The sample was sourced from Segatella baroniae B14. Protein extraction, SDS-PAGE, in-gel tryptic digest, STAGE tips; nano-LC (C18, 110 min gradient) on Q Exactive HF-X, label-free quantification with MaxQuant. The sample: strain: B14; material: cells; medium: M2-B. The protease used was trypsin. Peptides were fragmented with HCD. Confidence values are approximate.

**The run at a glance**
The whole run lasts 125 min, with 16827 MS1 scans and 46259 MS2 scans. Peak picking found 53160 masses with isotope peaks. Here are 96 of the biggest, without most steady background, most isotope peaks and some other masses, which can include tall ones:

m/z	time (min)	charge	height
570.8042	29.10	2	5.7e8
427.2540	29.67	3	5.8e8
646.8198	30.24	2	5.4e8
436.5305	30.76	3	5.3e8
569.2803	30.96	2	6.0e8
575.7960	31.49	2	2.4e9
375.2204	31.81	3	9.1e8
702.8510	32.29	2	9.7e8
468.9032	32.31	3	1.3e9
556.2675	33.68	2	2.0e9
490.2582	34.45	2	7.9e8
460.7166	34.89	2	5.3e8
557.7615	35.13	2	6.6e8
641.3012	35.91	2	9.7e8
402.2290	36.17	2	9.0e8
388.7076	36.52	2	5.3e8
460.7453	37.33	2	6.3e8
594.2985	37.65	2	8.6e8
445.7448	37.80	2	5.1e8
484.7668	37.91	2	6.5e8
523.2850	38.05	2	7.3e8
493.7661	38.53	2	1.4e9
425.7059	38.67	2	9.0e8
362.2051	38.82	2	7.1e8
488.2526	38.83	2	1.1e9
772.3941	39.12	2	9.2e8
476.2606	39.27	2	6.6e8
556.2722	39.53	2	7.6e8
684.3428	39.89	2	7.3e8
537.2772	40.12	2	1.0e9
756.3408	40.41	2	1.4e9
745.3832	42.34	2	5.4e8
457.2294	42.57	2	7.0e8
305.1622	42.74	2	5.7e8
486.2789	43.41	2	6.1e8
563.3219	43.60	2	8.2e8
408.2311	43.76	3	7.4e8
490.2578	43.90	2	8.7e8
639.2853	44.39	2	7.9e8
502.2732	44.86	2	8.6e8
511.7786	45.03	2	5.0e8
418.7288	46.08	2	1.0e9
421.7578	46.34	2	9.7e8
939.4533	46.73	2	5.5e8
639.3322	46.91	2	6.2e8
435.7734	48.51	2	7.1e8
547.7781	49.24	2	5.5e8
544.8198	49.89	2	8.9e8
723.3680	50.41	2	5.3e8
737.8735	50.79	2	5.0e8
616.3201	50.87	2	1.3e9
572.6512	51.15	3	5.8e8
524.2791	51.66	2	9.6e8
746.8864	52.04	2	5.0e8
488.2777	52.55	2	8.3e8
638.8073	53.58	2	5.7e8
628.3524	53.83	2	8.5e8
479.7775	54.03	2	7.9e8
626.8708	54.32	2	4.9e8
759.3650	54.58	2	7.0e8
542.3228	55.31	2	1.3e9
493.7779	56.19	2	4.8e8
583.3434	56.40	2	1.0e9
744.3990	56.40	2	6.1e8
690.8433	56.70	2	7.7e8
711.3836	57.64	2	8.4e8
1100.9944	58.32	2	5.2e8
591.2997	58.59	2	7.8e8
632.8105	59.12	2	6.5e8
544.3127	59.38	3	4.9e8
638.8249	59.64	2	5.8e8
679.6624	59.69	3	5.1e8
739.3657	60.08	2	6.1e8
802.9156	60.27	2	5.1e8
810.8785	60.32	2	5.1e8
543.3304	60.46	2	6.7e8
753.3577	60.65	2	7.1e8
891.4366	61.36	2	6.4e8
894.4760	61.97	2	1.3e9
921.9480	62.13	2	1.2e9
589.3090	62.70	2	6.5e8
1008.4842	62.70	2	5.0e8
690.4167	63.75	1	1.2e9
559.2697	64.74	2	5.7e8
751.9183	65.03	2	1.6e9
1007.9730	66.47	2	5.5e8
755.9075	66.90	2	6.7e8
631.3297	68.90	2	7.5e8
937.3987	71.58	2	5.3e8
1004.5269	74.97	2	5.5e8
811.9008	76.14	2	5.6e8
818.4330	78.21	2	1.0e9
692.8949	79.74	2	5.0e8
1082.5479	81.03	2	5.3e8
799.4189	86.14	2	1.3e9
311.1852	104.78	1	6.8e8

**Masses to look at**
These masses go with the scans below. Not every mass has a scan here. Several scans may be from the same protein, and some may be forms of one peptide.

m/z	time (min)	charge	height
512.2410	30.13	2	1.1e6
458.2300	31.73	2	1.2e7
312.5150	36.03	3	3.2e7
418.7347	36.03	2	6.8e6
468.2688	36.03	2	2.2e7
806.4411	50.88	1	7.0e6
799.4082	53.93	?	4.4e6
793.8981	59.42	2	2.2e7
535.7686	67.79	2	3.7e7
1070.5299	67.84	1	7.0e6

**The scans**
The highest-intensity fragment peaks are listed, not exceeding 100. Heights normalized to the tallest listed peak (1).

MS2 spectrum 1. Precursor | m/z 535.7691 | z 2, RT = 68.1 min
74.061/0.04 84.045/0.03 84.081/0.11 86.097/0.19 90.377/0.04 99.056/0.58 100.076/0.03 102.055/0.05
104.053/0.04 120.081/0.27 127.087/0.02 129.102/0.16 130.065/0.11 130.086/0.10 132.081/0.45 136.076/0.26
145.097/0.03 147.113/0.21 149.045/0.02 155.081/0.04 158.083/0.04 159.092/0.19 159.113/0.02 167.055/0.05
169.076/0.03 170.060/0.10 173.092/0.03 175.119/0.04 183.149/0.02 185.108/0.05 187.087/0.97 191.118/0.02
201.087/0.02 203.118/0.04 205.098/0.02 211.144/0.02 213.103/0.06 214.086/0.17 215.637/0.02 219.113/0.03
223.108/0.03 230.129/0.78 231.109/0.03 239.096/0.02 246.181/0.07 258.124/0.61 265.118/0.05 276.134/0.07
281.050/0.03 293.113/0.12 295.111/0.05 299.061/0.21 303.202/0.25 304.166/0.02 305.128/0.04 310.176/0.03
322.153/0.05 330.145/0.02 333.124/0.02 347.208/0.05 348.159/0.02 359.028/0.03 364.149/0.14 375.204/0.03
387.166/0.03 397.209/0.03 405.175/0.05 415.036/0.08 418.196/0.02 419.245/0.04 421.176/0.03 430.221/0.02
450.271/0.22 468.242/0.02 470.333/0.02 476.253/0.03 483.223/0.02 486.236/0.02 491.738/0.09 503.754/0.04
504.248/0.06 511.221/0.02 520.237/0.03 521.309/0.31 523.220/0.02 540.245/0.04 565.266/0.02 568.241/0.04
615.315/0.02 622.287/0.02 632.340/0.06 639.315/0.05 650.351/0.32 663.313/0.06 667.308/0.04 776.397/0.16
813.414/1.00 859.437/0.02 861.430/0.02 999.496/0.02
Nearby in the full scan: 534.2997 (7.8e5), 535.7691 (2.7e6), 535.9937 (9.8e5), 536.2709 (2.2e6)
Peak assignments: 84.045 (imm(E-H2O)) | 84.081 (imm(K-NH3)) | 102.055 (imm(E)) | 120.081 (imm(F)) | 129.102 (y1-H2O) | 130.086 (y1-NH3) | 136.076 (imm(Y)) | 147.113 (y1) | 159.092 (imm(W)) | 173.092 (int(EA-CO)) | 191.118 (int(AF-CO)) | 201.087 (int(EA)) | 205.098 (int(FG)) | 219.113 (int(AF)) | 230.129 (a2) | 246.181 (y2) | 258.124 (b2) | 265.118 (int(YE-CO)) | 276.134 (int(AFG)) | 293.113 (int(YE)) | 303.202 (y3) | 304.166 (int(FGV)) | 364.149 (int(YEA)) | 375.204 (int(AFGV)) | 405.175 (int(EAFG)) | 450.271 (y4) | 491.738 (y8-NH3++) | 511.221 (int(YEAF)) | 521.309 (y5) | 632.340 (y6-H2O) | 650.351 (y6) | 813.414 (y7) | 999.496 (y8)
Putative IDs:
1) AWYEAFGVK [0.99]

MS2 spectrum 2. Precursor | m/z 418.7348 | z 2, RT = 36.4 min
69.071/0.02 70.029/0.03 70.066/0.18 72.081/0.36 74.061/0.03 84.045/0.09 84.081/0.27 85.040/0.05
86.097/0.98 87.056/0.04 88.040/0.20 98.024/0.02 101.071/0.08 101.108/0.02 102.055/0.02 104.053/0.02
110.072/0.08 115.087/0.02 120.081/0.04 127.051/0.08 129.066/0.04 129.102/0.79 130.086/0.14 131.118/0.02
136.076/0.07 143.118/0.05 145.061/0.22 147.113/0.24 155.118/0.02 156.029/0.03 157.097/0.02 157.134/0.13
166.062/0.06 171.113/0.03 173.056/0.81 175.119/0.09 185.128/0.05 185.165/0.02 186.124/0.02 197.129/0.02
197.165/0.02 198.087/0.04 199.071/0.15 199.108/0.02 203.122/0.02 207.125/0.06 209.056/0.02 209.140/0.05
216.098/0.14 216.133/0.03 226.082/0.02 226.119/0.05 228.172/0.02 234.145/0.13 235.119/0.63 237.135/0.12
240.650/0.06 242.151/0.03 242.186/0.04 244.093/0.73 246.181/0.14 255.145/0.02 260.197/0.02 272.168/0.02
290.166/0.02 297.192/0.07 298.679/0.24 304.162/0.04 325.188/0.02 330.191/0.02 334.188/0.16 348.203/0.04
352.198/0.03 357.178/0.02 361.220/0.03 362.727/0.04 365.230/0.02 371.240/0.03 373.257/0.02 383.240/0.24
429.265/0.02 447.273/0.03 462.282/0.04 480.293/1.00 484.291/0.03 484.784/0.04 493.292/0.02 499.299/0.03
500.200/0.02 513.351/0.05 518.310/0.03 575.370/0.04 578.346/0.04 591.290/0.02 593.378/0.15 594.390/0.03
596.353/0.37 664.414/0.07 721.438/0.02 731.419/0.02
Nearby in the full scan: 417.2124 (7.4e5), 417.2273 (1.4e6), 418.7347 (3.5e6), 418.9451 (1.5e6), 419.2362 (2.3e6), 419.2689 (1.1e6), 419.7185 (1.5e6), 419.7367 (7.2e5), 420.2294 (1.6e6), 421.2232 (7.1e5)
Peak assignments: 70.066 (imm(P)) | 72.081 (imm(V)) | 84.081 (imm(K-NH3)) | 86.097 (imm(L/I)) | 88.040 (a1) | 101.071 (int(GA-CO)) | 101.108 (imm(K)) | 110.072 (imm(H)) | 129.066 (int(GA)) | 129.102 (y1-H2O) | 130.086 (y1-NH3) | 145.061 (a2) | 147.113 (y1) | 157.134 (int(AL-CO)) | 173.056 (b2) | 185.128 (int(AL)) | 207.125 (int(PH-CO)) | 209.140 (int(HV-CO)) | 216.098 (a3) | 226.082 (b3-H2O) | 228.172 (y2-H2O) | 235.119 (int(PH)) | 237.135 (int(HV)) | 240.650 (y4++) | 242.151 (int(GAL)) | 244.093 (b3) | 246.181 (y2) | 297.192 (y5++) | 334.188 (int(PHV)) | 348.203 (int(LPH)) | 357.178 (b4) | 361.220 (y7++) | 365.230 (y3-H2O) | 383.240 (y3) | 447.273 (int(LPHV)) | 462.282 (y4-H2O) | 480.293 (y4) | 591.290 (b6) | 593.378 (y5) | 664.414 (y6) | 721.438 (y7)
Putative IDs:
1) DGALPHVK [0.99]

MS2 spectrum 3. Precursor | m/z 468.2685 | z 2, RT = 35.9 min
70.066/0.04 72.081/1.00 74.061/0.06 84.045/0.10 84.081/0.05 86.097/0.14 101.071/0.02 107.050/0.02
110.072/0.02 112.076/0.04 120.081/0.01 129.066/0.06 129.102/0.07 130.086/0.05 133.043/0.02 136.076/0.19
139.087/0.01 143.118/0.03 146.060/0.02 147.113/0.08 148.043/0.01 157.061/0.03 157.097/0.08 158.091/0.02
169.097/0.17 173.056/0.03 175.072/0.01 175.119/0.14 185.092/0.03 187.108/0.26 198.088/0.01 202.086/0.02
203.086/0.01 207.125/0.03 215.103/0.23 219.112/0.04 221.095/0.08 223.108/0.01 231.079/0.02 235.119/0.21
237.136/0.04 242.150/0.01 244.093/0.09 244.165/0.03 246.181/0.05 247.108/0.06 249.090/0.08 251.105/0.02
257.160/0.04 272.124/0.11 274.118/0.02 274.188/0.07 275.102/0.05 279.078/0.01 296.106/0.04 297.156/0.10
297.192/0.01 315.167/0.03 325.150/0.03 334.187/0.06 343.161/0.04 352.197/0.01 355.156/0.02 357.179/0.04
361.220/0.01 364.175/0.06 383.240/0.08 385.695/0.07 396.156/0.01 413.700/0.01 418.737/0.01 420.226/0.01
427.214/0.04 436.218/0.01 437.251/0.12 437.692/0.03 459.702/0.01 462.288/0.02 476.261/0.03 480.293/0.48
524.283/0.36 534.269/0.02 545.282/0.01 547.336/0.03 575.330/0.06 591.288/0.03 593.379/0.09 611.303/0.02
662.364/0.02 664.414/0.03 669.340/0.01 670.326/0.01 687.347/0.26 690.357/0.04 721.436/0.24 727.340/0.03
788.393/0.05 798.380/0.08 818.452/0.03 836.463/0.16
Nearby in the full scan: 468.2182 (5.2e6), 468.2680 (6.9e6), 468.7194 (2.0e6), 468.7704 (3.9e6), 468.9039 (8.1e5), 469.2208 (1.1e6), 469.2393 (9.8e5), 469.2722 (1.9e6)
Compared with scan 2, this peptide measures about 99.07 Da heavier. The two peak together, so the shorter may have broken off the longer in the ion source. Recurring here: scan 2's y2, y3, y4, y5, y5++, y6, y7 and y7++. Moved by the same mass: that scan's b2 to 272.124 (b3 here), b3 to 343.161 (b4 here), b6 to 690.357 (b7 here).
Peak assignments: 70.066 (imm(P)) | 72.081 (imm(V)) | 84.081 (imm(K-NH3)) | 86.097 (imm(L/I)) | 101.071 (int(GA-CO)) | 110.072 (imm(H)) | 129.066 (int(GA)) | 129.102 (y1-H2O) | 130.086 (y1-NH3) | 147.113 (y1) | 173.056 (int(DG)) | 187.108 (a2) | 207.125 (int(PH-CO)) | 215.103 (b2) | 235.119 (int(PH)) | 237.136 (int(HV)) | 242.150 (int(GAL)) | 244.093 (int(DGA)) | 246.181 (y2) | 272.124 (b3) | 297.192 (y5++) | 315.167 (a4) | 325.150 (b4-H2O) | 334.187 (int(PHV)) | 343.161 (b4) | 357.179 (int(DGAL)) | 361.220 (y7++) | 383.240 (y3) | 418.737 (y8++) | 480.293 (y4) | 593.379 (y5) | 662.364 (a7) | 664.414 (y6) | 690.357 (b7) | 721.436 (y7) | 818.452 (y8-H2O) | 836.463 (y8)
Putative IDs:
1) VDGALPHVK [0.99]

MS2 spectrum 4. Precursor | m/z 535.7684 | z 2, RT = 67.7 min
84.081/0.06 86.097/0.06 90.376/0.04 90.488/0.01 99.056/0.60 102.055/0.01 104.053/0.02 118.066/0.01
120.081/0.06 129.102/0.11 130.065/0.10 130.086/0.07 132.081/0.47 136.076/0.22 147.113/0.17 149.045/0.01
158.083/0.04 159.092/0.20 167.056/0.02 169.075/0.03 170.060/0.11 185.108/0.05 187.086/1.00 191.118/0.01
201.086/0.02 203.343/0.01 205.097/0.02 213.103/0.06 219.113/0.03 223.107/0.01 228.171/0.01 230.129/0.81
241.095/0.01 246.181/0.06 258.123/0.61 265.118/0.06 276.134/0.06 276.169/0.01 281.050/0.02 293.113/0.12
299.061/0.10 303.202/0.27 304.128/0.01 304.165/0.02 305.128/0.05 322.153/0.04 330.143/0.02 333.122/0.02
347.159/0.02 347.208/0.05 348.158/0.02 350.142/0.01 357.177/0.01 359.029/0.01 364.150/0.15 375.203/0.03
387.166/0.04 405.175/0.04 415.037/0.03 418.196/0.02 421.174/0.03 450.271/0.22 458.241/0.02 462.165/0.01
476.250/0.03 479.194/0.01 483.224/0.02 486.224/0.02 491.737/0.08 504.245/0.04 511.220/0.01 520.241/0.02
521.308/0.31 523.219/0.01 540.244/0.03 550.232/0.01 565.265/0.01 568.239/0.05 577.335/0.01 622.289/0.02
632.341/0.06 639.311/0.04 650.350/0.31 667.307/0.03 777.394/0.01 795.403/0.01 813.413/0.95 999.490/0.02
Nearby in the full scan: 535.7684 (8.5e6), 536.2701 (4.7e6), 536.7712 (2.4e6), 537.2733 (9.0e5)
The same precursor as scan 1 and at about the same time. Recurring here: that scan's y1, y2, y3, y4, y5, y6, y7 and y8.
Peak assignments: 84.081 (imm(K-NH3)) | 102.055 (imm(E)) | 120.081 (imm(F)) | 129.102 (y1-H2O) | 130.086 (y1-NH3) | 136.076 (imm(Y)) | 147.113 (y1) | 159.092 (imm(W)) | 191.118 (int(AF-CO)) | 201.086 (int(EA)) | 205.097 (int(FG)) | 219.113 (int(AF)) | 228.171 (y2-H2O) | 230.129 (a2) | 246.181 (y2) | 258.123 (b2) | 265.118 (int(YE-CO)) | 276.134 (int(AFG)) | 293.113 (int(YE)) | 303.202 (y3) | 304.165 (int(FGV)) | 364.150 (int(YEA)) | 375.203 (int(AFGV)) | 405.175 (int(EAFG)) | 450.271 (y4) | 479.194 (int(WYE)) | 491.737 (y8-NH3++) | 511.220 (int(YEAF)) | 521.308 (y5) | 550.232 (b4) | 632.341 (y6-H2O) | 650.350 (y6) | 795.403 (y7-H2O) | 813.413 (y7) | 999.490 (y8)
Putative IDs:
1) AWYEAFGVK [0.99]

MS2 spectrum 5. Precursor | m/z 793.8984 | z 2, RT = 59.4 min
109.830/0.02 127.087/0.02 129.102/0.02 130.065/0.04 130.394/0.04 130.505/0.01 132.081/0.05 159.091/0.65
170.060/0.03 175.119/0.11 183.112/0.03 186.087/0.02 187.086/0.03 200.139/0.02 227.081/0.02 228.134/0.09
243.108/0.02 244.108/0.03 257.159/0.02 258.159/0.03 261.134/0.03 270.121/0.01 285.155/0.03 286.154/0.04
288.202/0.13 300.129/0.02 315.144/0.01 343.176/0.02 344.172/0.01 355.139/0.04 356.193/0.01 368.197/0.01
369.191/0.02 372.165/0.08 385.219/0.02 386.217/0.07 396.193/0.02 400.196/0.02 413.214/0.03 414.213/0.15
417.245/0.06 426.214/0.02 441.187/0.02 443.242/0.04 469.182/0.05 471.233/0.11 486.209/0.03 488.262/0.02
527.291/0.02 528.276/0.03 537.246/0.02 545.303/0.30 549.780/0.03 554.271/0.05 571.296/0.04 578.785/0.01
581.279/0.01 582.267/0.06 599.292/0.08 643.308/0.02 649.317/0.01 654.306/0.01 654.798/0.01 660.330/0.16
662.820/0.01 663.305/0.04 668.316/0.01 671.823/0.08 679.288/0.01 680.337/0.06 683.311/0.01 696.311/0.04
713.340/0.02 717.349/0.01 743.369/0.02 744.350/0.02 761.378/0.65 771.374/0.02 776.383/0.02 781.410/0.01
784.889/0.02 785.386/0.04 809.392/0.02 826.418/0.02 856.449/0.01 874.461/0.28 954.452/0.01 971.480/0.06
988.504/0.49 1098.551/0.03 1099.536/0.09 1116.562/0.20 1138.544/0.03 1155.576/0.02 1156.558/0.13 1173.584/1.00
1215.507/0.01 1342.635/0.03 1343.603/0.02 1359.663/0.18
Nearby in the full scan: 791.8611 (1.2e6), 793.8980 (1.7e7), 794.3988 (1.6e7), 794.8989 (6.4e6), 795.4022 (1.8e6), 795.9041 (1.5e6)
Peak assignments: 159.091 (imm(W)) | 175.119 (y1) | 186.087 (int(GQ)) | 200.139 (a3) | 228.134 (b3) | 243.108 (int(QN)) | 244.108 (int(WG)) | 258.159 (int(VW-CO)) | 286.154 (int(VW)) | 288.202 (y2) | 300.129 (int(GQN)) | 343.176 (int(GVW)) | 356.193 (int(QNI)) | 372.165 (int(WGQ)) | 386.217 (a4) | 400.196 (int(GVWG)) | 413.214 (int(GQNI)) | 414.213 (b4) | 417.245 (y3) | 443.242 (a5) | 471.233 (b5) | 486.209 (int(WGQN)) | 527.291 (y4-H2O) | 528.276 (y4-NH3) | 545.303 (y4) | 549.780 (y9-H2O++) | 571.296 (a6) | 578.785 (y10-NH3++) | 581.279 (b6-H2O) | 582.267 (b6-NH3) | 599.292 (b6) | 643.308 (y5-NH3) | 660.330 (y5) | 671.823 (y11-NH3++) | 680.337 (y11++) | 696.311 (b7-NH3) | 713.340 (b7) | 743.369 (y6-H2O) | 744.350 (y6-NH3) | 761.378 (y6) | 784.889 (parent-H2O++) | 785.386 (parent-NH3++) | 809.392 (b8-NH3) | 826.418 (b8) | 856.449 (y7-H2O) | 874.461 (y7) | 971.480 (y8-NH3) | 988.504 (y8) | 1098.551 (y9-H2O) | 1099.536 (y9-NH3) | 1116.562 (y9) | 1155.576 (y10-H2O) | 1156.558 (y10-NH3) | 1173.584 (y10) | 1342.635 (y11-NH3) | 1359.663 (y11)
Putative IDs:
1) AGVWGQNITDQEIR [0.99]

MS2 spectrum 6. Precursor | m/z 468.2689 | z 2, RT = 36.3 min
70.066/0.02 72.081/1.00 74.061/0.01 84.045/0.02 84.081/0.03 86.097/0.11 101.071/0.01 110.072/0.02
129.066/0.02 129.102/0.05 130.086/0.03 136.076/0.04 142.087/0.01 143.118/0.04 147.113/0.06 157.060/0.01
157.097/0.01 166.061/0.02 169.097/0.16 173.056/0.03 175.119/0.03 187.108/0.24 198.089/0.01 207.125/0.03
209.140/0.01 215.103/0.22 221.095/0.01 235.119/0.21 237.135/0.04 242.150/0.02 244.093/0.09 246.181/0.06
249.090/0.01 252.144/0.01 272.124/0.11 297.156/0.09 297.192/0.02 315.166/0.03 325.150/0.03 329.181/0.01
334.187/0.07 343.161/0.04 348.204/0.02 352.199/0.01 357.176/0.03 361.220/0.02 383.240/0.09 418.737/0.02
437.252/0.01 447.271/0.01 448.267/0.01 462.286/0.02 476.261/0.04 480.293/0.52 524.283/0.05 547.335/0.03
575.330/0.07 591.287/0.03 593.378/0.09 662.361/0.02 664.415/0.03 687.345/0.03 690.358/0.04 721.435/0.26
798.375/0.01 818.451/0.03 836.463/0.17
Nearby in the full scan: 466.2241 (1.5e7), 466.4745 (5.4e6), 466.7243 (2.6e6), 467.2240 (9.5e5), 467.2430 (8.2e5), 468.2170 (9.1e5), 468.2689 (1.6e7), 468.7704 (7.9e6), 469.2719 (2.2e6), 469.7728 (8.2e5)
Same precursor as scan 3 and at about the same time. Recurring here: scan 3's y4, y5, y5++, y6, y7, y7++, y8 and y8++.
Peak assignments: 70.066 (imm(P)) | 72.081 (imm(V)) | 84.081 (imm(K-NH3)) | 86.097 (imm(L/I)) | 101.071 (int(GA-CO)) | 110.072 (imm(H)) | 129.066 (int(GA)) | 129.102 (y1-H2O) | 130.086 (y1-NH3) | 147.113 (y1) | 173.056 (int(DG)) | 187.108 (a2) | 207.125 (int(PH-CO)) | 209.140 (int(HV-CO)) | 215.103 (b2) | 235.119 (int(PH)) | 237.135 (int(HV)) | 242.150 (int(GAL)) | 244.093 (int(DGA)) | 246.181 (y2) | 272.124 (b3) | 297.192 (y5++) | 315.166 (a4) | 325.150 (b4-H2O) | 334.187 (int(PHV)) | 343.161 (b4) | 348.204 (int(LPH)) | 357.176 (int(DGAL)) | 361.220 (y7++) | 383.240 (y3) | 418.737 (y8++) | 447.271 (int(LPHV)) | 480.293 (y4) | 593.378 (y5) | 662.361 (a7) | 664.415 (y6) | 690.358 (b7) | 721.435 (y7) | 818.451 (y8-H2O) | 836.463 (y8)
Putative IDs:
1) VDGALPHVK [0.99]

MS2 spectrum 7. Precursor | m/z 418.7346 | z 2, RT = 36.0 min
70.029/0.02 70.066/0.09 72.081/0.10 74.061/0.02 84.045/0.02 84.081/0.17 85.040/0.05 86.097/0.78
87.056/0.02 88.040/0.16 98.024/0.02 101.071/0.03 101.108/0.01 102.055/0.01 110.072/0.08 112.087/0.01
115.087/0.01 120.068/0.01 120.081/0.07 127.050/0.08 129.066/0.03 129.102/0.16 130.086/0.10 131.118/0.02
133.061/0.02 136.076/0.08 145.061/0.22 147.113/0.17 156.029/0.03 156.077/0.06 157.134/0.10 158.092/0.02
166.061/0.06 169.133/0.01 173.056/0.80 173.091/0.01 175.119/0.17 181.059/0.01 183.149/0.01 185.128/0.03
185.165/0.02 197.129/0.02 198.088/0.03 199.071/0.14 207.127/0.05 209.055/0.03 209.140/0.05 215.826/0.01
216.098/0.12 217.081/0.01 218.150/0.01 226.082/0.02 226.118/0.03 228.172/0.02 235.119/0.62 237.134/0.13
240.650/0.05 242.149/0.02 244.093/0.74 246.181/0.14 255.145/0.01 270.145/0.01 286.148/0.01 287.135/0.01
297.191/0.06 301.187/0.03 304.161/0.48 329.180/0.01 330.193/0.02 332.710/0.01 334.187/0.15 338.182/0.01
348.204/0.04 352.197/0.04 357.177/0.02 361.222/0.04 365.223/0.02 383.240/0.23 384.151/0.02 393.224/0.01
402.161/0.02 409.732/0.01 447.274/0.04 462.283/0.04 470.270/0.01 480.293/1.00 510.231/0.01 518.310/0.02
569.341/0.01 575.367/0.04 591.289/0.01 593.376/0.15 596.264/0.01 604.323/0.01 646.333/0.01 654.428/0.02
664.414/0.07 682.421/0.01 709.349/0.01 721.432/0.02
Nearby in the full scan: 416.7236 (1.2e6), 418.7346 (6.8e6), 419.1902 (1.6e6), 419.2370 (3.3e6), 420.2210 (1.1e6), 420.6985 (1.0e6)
Same precursor as scan 2 and at about the same time. Recurring here: scan 2's y3, y4, y4++, y5, y5++, y6, y7 and y7++.
Peak assignments: 70.066 (imm(P)) | 72.081 (imm(V)) | 84.081 (imm(K-NH3)) | 86.097 (imm(L/I)) | 88.040 (a1) | 101.071 (int(GA-CO)) | 101.108 (imm(K)) | 110.072 (imm(H)) | 129.066 (int(GA)) | 129.102 (y1-H2O) | 130.086 (y1-NH3) | 145.061 (a2) | 147.113 (y1) | 157.134 (int(AL-CO)) | 173.056 (b2) | 185.128 (int(AL)) | 209.140 (int(HV-CO)) | 216.098 (a3) | 226.082 (b3-H2O) | 228.172 (y2-H2O) | 235.119 (int(PH)) | 237.134 (int(HV)) | 240.650 (y4++) | 242.149 (int(GAL)) | 244.093 (b3) | 246.181 (y2) | 297.191 (y5++) | 329.180 (a4) | 332.710 (y6++) | 334.187 (int(PHV)) | 348.204 (int(LPH)) | 357.177 (b4) | 361.222 (y7++) | 383.240 (y3) | 409.732 (parent-H2O++) | 447.274 (int(LPHV)) | 462.283 (y4-H2O) | 480.293 (y4) | 591.289 (b6) | 593.376 (y5) | 664.414 (y6) | 721.432 (y7)
Putative IDs:
1) DGALPHVK [0.99]

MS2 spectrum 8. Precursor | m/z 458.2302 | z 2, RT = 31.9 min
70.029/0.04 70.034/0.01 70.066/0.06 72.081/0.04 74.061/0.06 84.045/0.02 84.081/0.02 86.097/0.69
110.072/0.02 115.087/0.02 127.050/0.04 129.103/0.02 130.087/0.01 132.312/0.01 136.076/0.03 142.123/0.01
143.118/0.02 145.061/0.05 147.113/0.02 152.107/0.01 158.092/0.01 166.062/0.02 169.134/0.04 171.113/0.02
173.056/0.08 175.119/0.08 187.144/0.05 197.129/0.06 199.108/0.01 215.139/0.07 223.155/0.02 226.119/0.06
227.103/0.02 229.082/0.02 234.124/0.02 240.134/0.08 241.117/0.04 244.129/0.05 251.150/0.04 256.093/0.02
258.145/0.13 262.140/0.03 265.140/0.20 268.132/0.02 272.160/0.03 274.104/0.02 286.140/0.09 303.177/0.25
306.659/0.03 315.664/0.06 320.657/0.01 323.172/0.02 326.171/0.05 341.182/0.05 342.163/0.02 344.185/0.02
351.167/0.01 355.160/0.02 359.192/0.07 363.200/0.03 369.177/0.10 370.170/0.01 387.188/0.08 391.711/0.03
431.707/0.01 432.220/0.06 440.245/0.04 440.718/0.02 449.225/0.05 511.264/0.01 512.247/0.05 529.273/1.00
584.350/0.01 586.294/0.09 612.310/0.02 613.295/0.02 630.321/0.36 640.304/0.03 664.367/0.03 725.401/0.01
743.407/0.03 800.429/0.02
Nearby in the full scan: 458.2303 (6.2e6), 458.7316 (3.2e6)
Peak assignments: 70.066 (imm(P)) | 74.061 (imm(T)) | 84.045 (imm(E-H2O)) | 86.097 (imm(L/I)) | 143.118 (int(GL-CO)) | 145.061 (a2) | 158.092 (y1-NH3) | 171.113 (int(GL)) | 173.056 (b2) | 175.119 (y1) | 187.144 (int(LT-CO)) | 197.129 (int(LT-H2O)) | 199.108 (int(TP)) | 215.139 (int(LT)) | 227.103 (int(PE)) | 258.145 (a3) | 265.140 (y4++) | 268.132 (b3-H2O) | 272.160 (int(GLT)) | 286.140 (b3) | 303.177 (y2) | 306.659 (y5-H2O++) | 315.664 (y5++) | 355.160 (int(PEQ)) | 359.192 (a4) | 363.200 (y6-H2O++) | 369.177 (b4-H2O) | 387.188 (b4) | 391.711 (y7-H2O++) | 432.220 (y3) | 449.225 (parent-H2O++) | 511.264 (y4-H2O) | 512.247 (y4-NH3) | 529.273 (y4) | 612.310 (y5-H2O) | 630.321 (y5) | 725.401 (y6-H2O) | 743.407 (y6) | 800.429 (y7)
Putative IDs:
1) N[Deamidated]GLTPEQR [0.99]

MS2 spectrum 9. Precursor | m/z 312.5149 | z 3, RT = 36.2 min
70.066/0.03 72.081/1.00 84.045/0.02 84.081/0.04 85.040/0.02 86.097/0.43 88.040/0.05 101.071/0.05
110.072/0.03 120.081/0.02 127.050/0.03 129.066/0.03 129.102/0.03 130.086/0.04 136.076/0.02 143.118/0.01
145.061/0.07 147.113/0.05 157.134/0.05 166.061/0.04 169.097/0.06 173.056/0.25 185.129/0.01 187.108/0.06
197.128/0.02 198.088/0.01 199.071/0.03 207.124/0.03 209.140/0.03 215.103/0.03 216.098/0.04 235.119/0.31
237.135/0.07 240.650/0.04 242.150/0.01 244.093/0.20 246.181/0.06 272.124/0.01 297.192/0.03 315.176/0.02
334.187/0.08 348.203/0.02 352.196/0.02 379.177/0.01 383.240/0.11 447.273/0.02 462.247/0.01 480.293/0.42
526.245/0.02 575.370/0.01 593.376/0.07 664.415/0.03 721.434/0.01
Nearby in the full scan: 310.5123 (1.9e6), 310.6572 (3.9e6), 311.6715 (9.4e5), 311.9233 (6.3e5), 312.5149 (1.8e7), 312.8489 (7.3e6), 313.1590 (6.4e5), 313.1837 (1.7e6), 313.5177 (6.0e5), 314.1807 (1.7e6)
The same neutral mass as scan 6, at another charge and at about the same time. Recurring here: scan 6's y1, y2, y3, y4, y5, y5++, y6 and y7.
Peak assignments: 70.066 (imm(P)) | 72.081 (imm(V)) | 84.081 (imm(K-NH3)) | 86.097 (imm(L/I)) | 88.040 (imm(D)) | 101.071 (int(GA-CO)) | 110.072 (imm(H)) | 129.066 (int(GA)) | 129.102 (y1-H2O) | 130.086 (y1-NH3) | 145.061 (int(DG-CO)) | 147.113 (y1) | 157.134 (int(AL-CO)) | 173.056 (int(DG)) | 185.129 (int(AL)) | 187.108 (a2) | 207.124 (int(PH-CO)) | 209.140 (int(HV-CO)) | 215.103 (b2) | 235.119 (int(PH)) | 237.135 (int(HV)) | 240.650 (y4++) | 242.150 (int(GAL)) | 244.093 (int(DGA)) | 246.181 (y2) | 272.124 (b3) | 297.192 (y5++) | 334.187 (int(PHV)) | 348.203 (int(LPH)) | 383.240 (y3) | 447.273 (int(LPHV)) | 480.293 (y4) | 593.376 (y5) | 664.415 (y6) | 721.434 (y7)
Putative IDs:
1) VDGALPHVK [0.99]

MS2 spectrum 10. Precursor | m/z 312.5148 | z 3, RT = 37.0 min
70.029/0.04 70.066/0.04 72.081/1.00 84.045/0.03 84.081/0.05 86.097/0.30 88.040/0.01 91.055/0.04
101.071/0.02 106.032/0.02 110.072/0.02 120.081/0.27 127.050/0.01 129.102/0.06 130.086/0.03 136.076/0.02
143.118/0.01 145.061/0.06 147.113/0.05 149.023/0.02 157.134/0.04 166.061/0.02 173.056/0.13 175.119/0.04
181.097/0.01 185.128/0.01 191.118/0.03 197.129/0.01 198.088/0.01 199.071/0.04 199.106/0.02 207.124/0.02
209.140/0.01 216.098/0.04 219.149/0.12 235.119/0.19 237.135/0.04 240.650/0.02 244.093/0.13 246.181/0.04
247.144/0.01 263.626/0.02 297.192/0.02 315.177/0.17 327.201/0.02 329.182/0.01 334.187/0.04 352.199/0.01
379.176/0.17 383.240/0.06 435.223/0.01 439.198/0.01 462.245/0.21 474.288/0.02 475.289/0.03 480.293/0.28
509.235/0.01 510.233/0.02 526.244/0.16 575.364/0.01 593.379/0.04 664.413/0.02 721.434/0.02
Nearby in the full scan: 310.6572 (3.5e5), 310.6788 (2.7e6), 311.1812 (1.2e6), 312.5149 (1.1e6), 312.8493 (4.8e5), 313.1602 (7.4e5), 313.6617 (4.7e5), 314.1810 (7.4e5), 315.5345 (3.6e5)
The same neutral mass as scan 3, at another charge. Recurring here: scan 3's y1, y2, y3, y4, y5, y5++, y6 and y7.
Peak assignments: 70.066 (imm(P)) | 72.081 (imm(V)) | 84.081 (imm(K-NH3)) | 86.097 (imm(L/I)) | 88.040 (imm(D)) | 110.072 (imm(H)) | 129.102 (y1-H2O) | 130.086 (y1-NH3) | 145.061 (int(DG-CO)) | 147.113 (y1) | 157.134 (int(AL-CO)) | 173.056 (int(DG)) | 185.128 (int(AL)) | 207.124 (int(PH-CO)) | 209.140 (int(HV-CO)) | 235.119 (int(PH)) | 237.135 (int(HV)) | 240.650 (y4++) | 244.093 (int(DGA)) | 246.181 (y2) | 297.192 (y5++) | 334.187 (int(PHV)) | 383.240 (y3) | 480.293 (y4) | 593.379 (y5) | 664.413 (y6) | 721.434 (y7)
Putative IDs:
1) VDGALPHVK [0.99]

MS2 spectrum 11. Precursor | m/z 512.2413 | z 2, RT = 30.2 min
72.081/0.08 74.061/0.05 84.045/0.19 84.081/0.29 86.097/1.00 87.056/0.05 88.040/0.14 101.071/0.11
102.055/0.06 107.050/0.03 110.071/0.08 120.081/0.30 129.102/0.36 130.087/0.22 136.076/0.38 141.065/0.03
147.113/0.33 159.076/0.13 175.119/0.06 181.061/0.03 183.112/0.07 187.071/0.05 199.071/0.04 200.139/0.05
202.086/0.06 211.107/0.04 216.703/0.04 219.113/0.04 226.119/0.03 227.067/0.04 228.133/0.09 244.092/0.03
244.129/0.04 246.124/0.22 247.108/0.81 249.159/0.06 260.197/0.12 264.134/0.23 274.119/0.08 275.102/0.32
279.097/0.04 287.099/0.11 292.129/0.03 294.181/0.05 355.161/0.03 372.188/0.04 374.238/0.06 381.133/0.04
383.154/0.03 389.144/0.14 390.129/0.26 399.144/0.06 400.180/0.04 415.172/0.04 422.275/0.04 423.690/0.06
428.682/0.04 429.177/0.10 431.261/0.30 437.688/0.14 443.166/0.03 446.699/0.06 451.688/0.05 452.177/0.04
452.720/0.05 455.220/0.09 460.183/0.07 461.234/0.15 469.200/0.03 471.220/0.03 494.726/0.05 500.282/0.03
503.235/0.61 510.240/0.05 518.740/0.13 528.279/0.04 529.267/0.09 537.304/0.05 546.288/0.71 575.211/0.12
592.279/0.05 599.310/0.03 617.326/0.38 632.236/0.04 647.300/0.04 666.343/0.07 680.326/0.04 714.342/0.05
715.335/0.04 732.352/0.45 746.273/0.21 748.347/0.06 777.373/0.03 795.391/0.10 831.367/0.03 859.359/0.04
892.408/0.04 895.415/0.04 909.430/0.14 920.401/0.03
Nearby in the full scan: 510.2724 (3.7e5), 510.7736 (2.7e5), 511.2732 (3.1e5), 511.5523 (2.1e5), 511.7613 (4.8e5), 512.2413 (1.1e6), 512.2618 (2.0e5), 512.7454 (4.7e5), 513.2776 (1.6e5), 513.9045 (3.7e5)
Peak assignments: 84.045 (imm(Q-NH3)) | 84.081 (imm(K-NH3)) | 86.097 (imm(L/I)) | 87.056 (imm(N)) | 88.040 (imm(D)) | 101.071 (a1) | 129.102 (y1-H2O) | 130.087 (y1-NH3) | 136.076 (imm(Y)) | 147.113 (y1) | 159.076 (int(DA-CO)) | 187.071 (int(DA)) | 200.139 (int(NL-CO)) | 228.133 (int(NL)) | 244.092 (int(ADG)) | 260.197 (y2) | 264.134 (a2) | 274.119 (b2-H2O) | 275.102 (b2-NH3) | 279.097 (int(YD)) | 287.099 (int(DGN)) | 292.129 (b2) | 374.238 (y3) | 389.144 (b3-H2O) | 390.129 (b3-NH3) | 400.180 (int(DGNL)) | 431.261 (y4) | 460.183 (b4-H2O) | 503.235 (parent-H2O++) | 528.279 (y5-H2O) | 546.288 (y5) | 575.211 (b5-H2O) | 599.310 (y6-H2O) | 617.326 (y6) | 632.236 (b6-H2O) | 714.342 (y7-H2O) | 732.352 (y7) | 746.273 (b7-H2O) | 859.359 (b8-H2O) | 895.415 (y8)
Putative IDs:
1) QYDADGNLK [0.99]

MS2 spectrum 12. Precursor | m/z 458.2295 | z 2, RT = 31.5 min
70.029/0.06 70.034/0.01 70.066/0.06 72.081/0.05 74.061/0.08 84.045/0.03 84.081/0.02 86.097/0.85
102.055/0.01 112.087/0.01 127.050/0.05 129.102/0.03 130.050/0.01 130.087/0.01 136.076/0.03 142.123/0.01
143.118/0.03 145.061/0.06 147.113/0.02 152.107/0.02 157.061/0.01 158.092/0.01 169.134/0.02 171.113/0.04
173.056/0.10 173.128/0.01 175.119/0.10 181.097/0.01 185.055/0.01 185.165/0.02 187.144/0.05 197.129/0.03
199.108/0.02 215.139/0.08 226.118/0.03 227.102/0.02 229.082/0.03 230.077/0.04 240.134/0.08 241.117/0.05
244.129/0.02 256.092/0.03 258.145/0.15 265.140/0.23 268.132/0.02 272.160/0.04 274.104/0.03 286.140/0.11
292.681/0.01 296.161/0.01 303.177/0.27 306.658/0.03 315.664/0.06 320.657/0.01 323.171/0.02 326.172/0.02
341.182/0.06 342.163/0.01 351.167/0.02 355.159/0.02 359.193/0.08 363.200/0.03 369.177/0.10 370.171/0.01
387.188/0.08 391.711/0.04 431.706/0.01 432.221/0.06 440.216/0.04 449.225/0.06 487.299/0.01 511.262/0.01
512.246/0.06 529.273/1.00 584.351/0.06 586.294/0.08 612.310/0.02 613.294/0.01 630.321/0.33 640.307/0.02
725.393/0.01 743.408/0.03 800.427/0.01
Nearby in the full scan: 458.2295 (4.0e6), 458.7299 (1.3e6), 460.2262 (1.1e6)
The same precursor as scan 8 and at about the same time. Recurring here: scan 8's y2, y3, y4, y4++, y5, y5++, y6 and y7.
Peak assignments: 70.066 (imm(P)) | 74.061 (imm(T)) | 84.045 (imm(E-H2O)) | 86.097 (imm(L/I)) | 102.055 (imm(E)) | 112.087 (imm(R-NH3)) | 143.118 (int(GL-CO)) | 145.061 (a2) | 158.092 (y1-NH3) | 171.113 (int(GL)) | 173.056 (b2) | 175.119 (y1) | 181.097 (int(TP-H2O)) | 187.144 (int(LT-CO)) | 197.129 (int(LT-H2O)) | 199.108 (int(TP)) | 215.139 (int(LT)) | 227.102 (int(PE)) | 258.145 (a3) | 265.140 (y4++) | 268.132 (b3-H2O) | 272.160 (int(GLT)) | 286.140 (b3) | 303.177 (y2) | 306.658 (y5-H2O++) | 315.664 (y5++) | 355.159 (int(PEQ)) | 359.193 (a4) | 363.200 (y6-H2O++) | 369.177 (b4-H2O) | 387.188 (b4) | 391.711 (y7-H2O++) | 432.221 (y3) | 449.225 (parent-H2O++) | 511.262 (y4-H2O) | 512.246 (y4-NH3) | 529.273 (y4) | 612.310 (y5-H2O) | 630.321 (y5) | 725.393 (y6-H2O) | 743.408 (y6) | 800.427 (y7)
Putative IDs:
1) N[Deamidated]GLTPEQR [0.99]

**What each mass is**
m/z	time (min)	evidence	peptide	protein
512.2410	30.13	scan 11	QYDADGNLK	pepO
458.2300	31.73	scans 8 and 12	N[Deamidated]GLTPEQR	pepO
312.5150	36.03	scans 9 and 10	VDGALPHVK	pepO
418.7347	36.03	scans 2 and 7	DGALPHVK	pepO
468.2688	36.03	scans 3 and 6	VDGALPHVK	pepO
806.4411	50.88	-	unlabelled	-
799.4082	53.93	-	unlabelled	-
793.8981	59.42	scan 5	AGVWGQNITDQEIR	pepO
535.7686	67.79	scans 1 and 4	AWYEAFGVK	pepO
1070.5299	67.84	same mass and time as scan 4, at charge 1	AWYEAFGVK	pepO

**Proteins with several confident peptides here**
- Scans 1, 2, 3, 4, 5, 6, 7, 8, 9, 10, 11 and 12: 6 peptides of Endopeptidase PepO (pepO, D8DYM9, Segatella baroniae). These scans cover residues 517-525, 594-601, 607-620 and 635-652 of its 668 residues.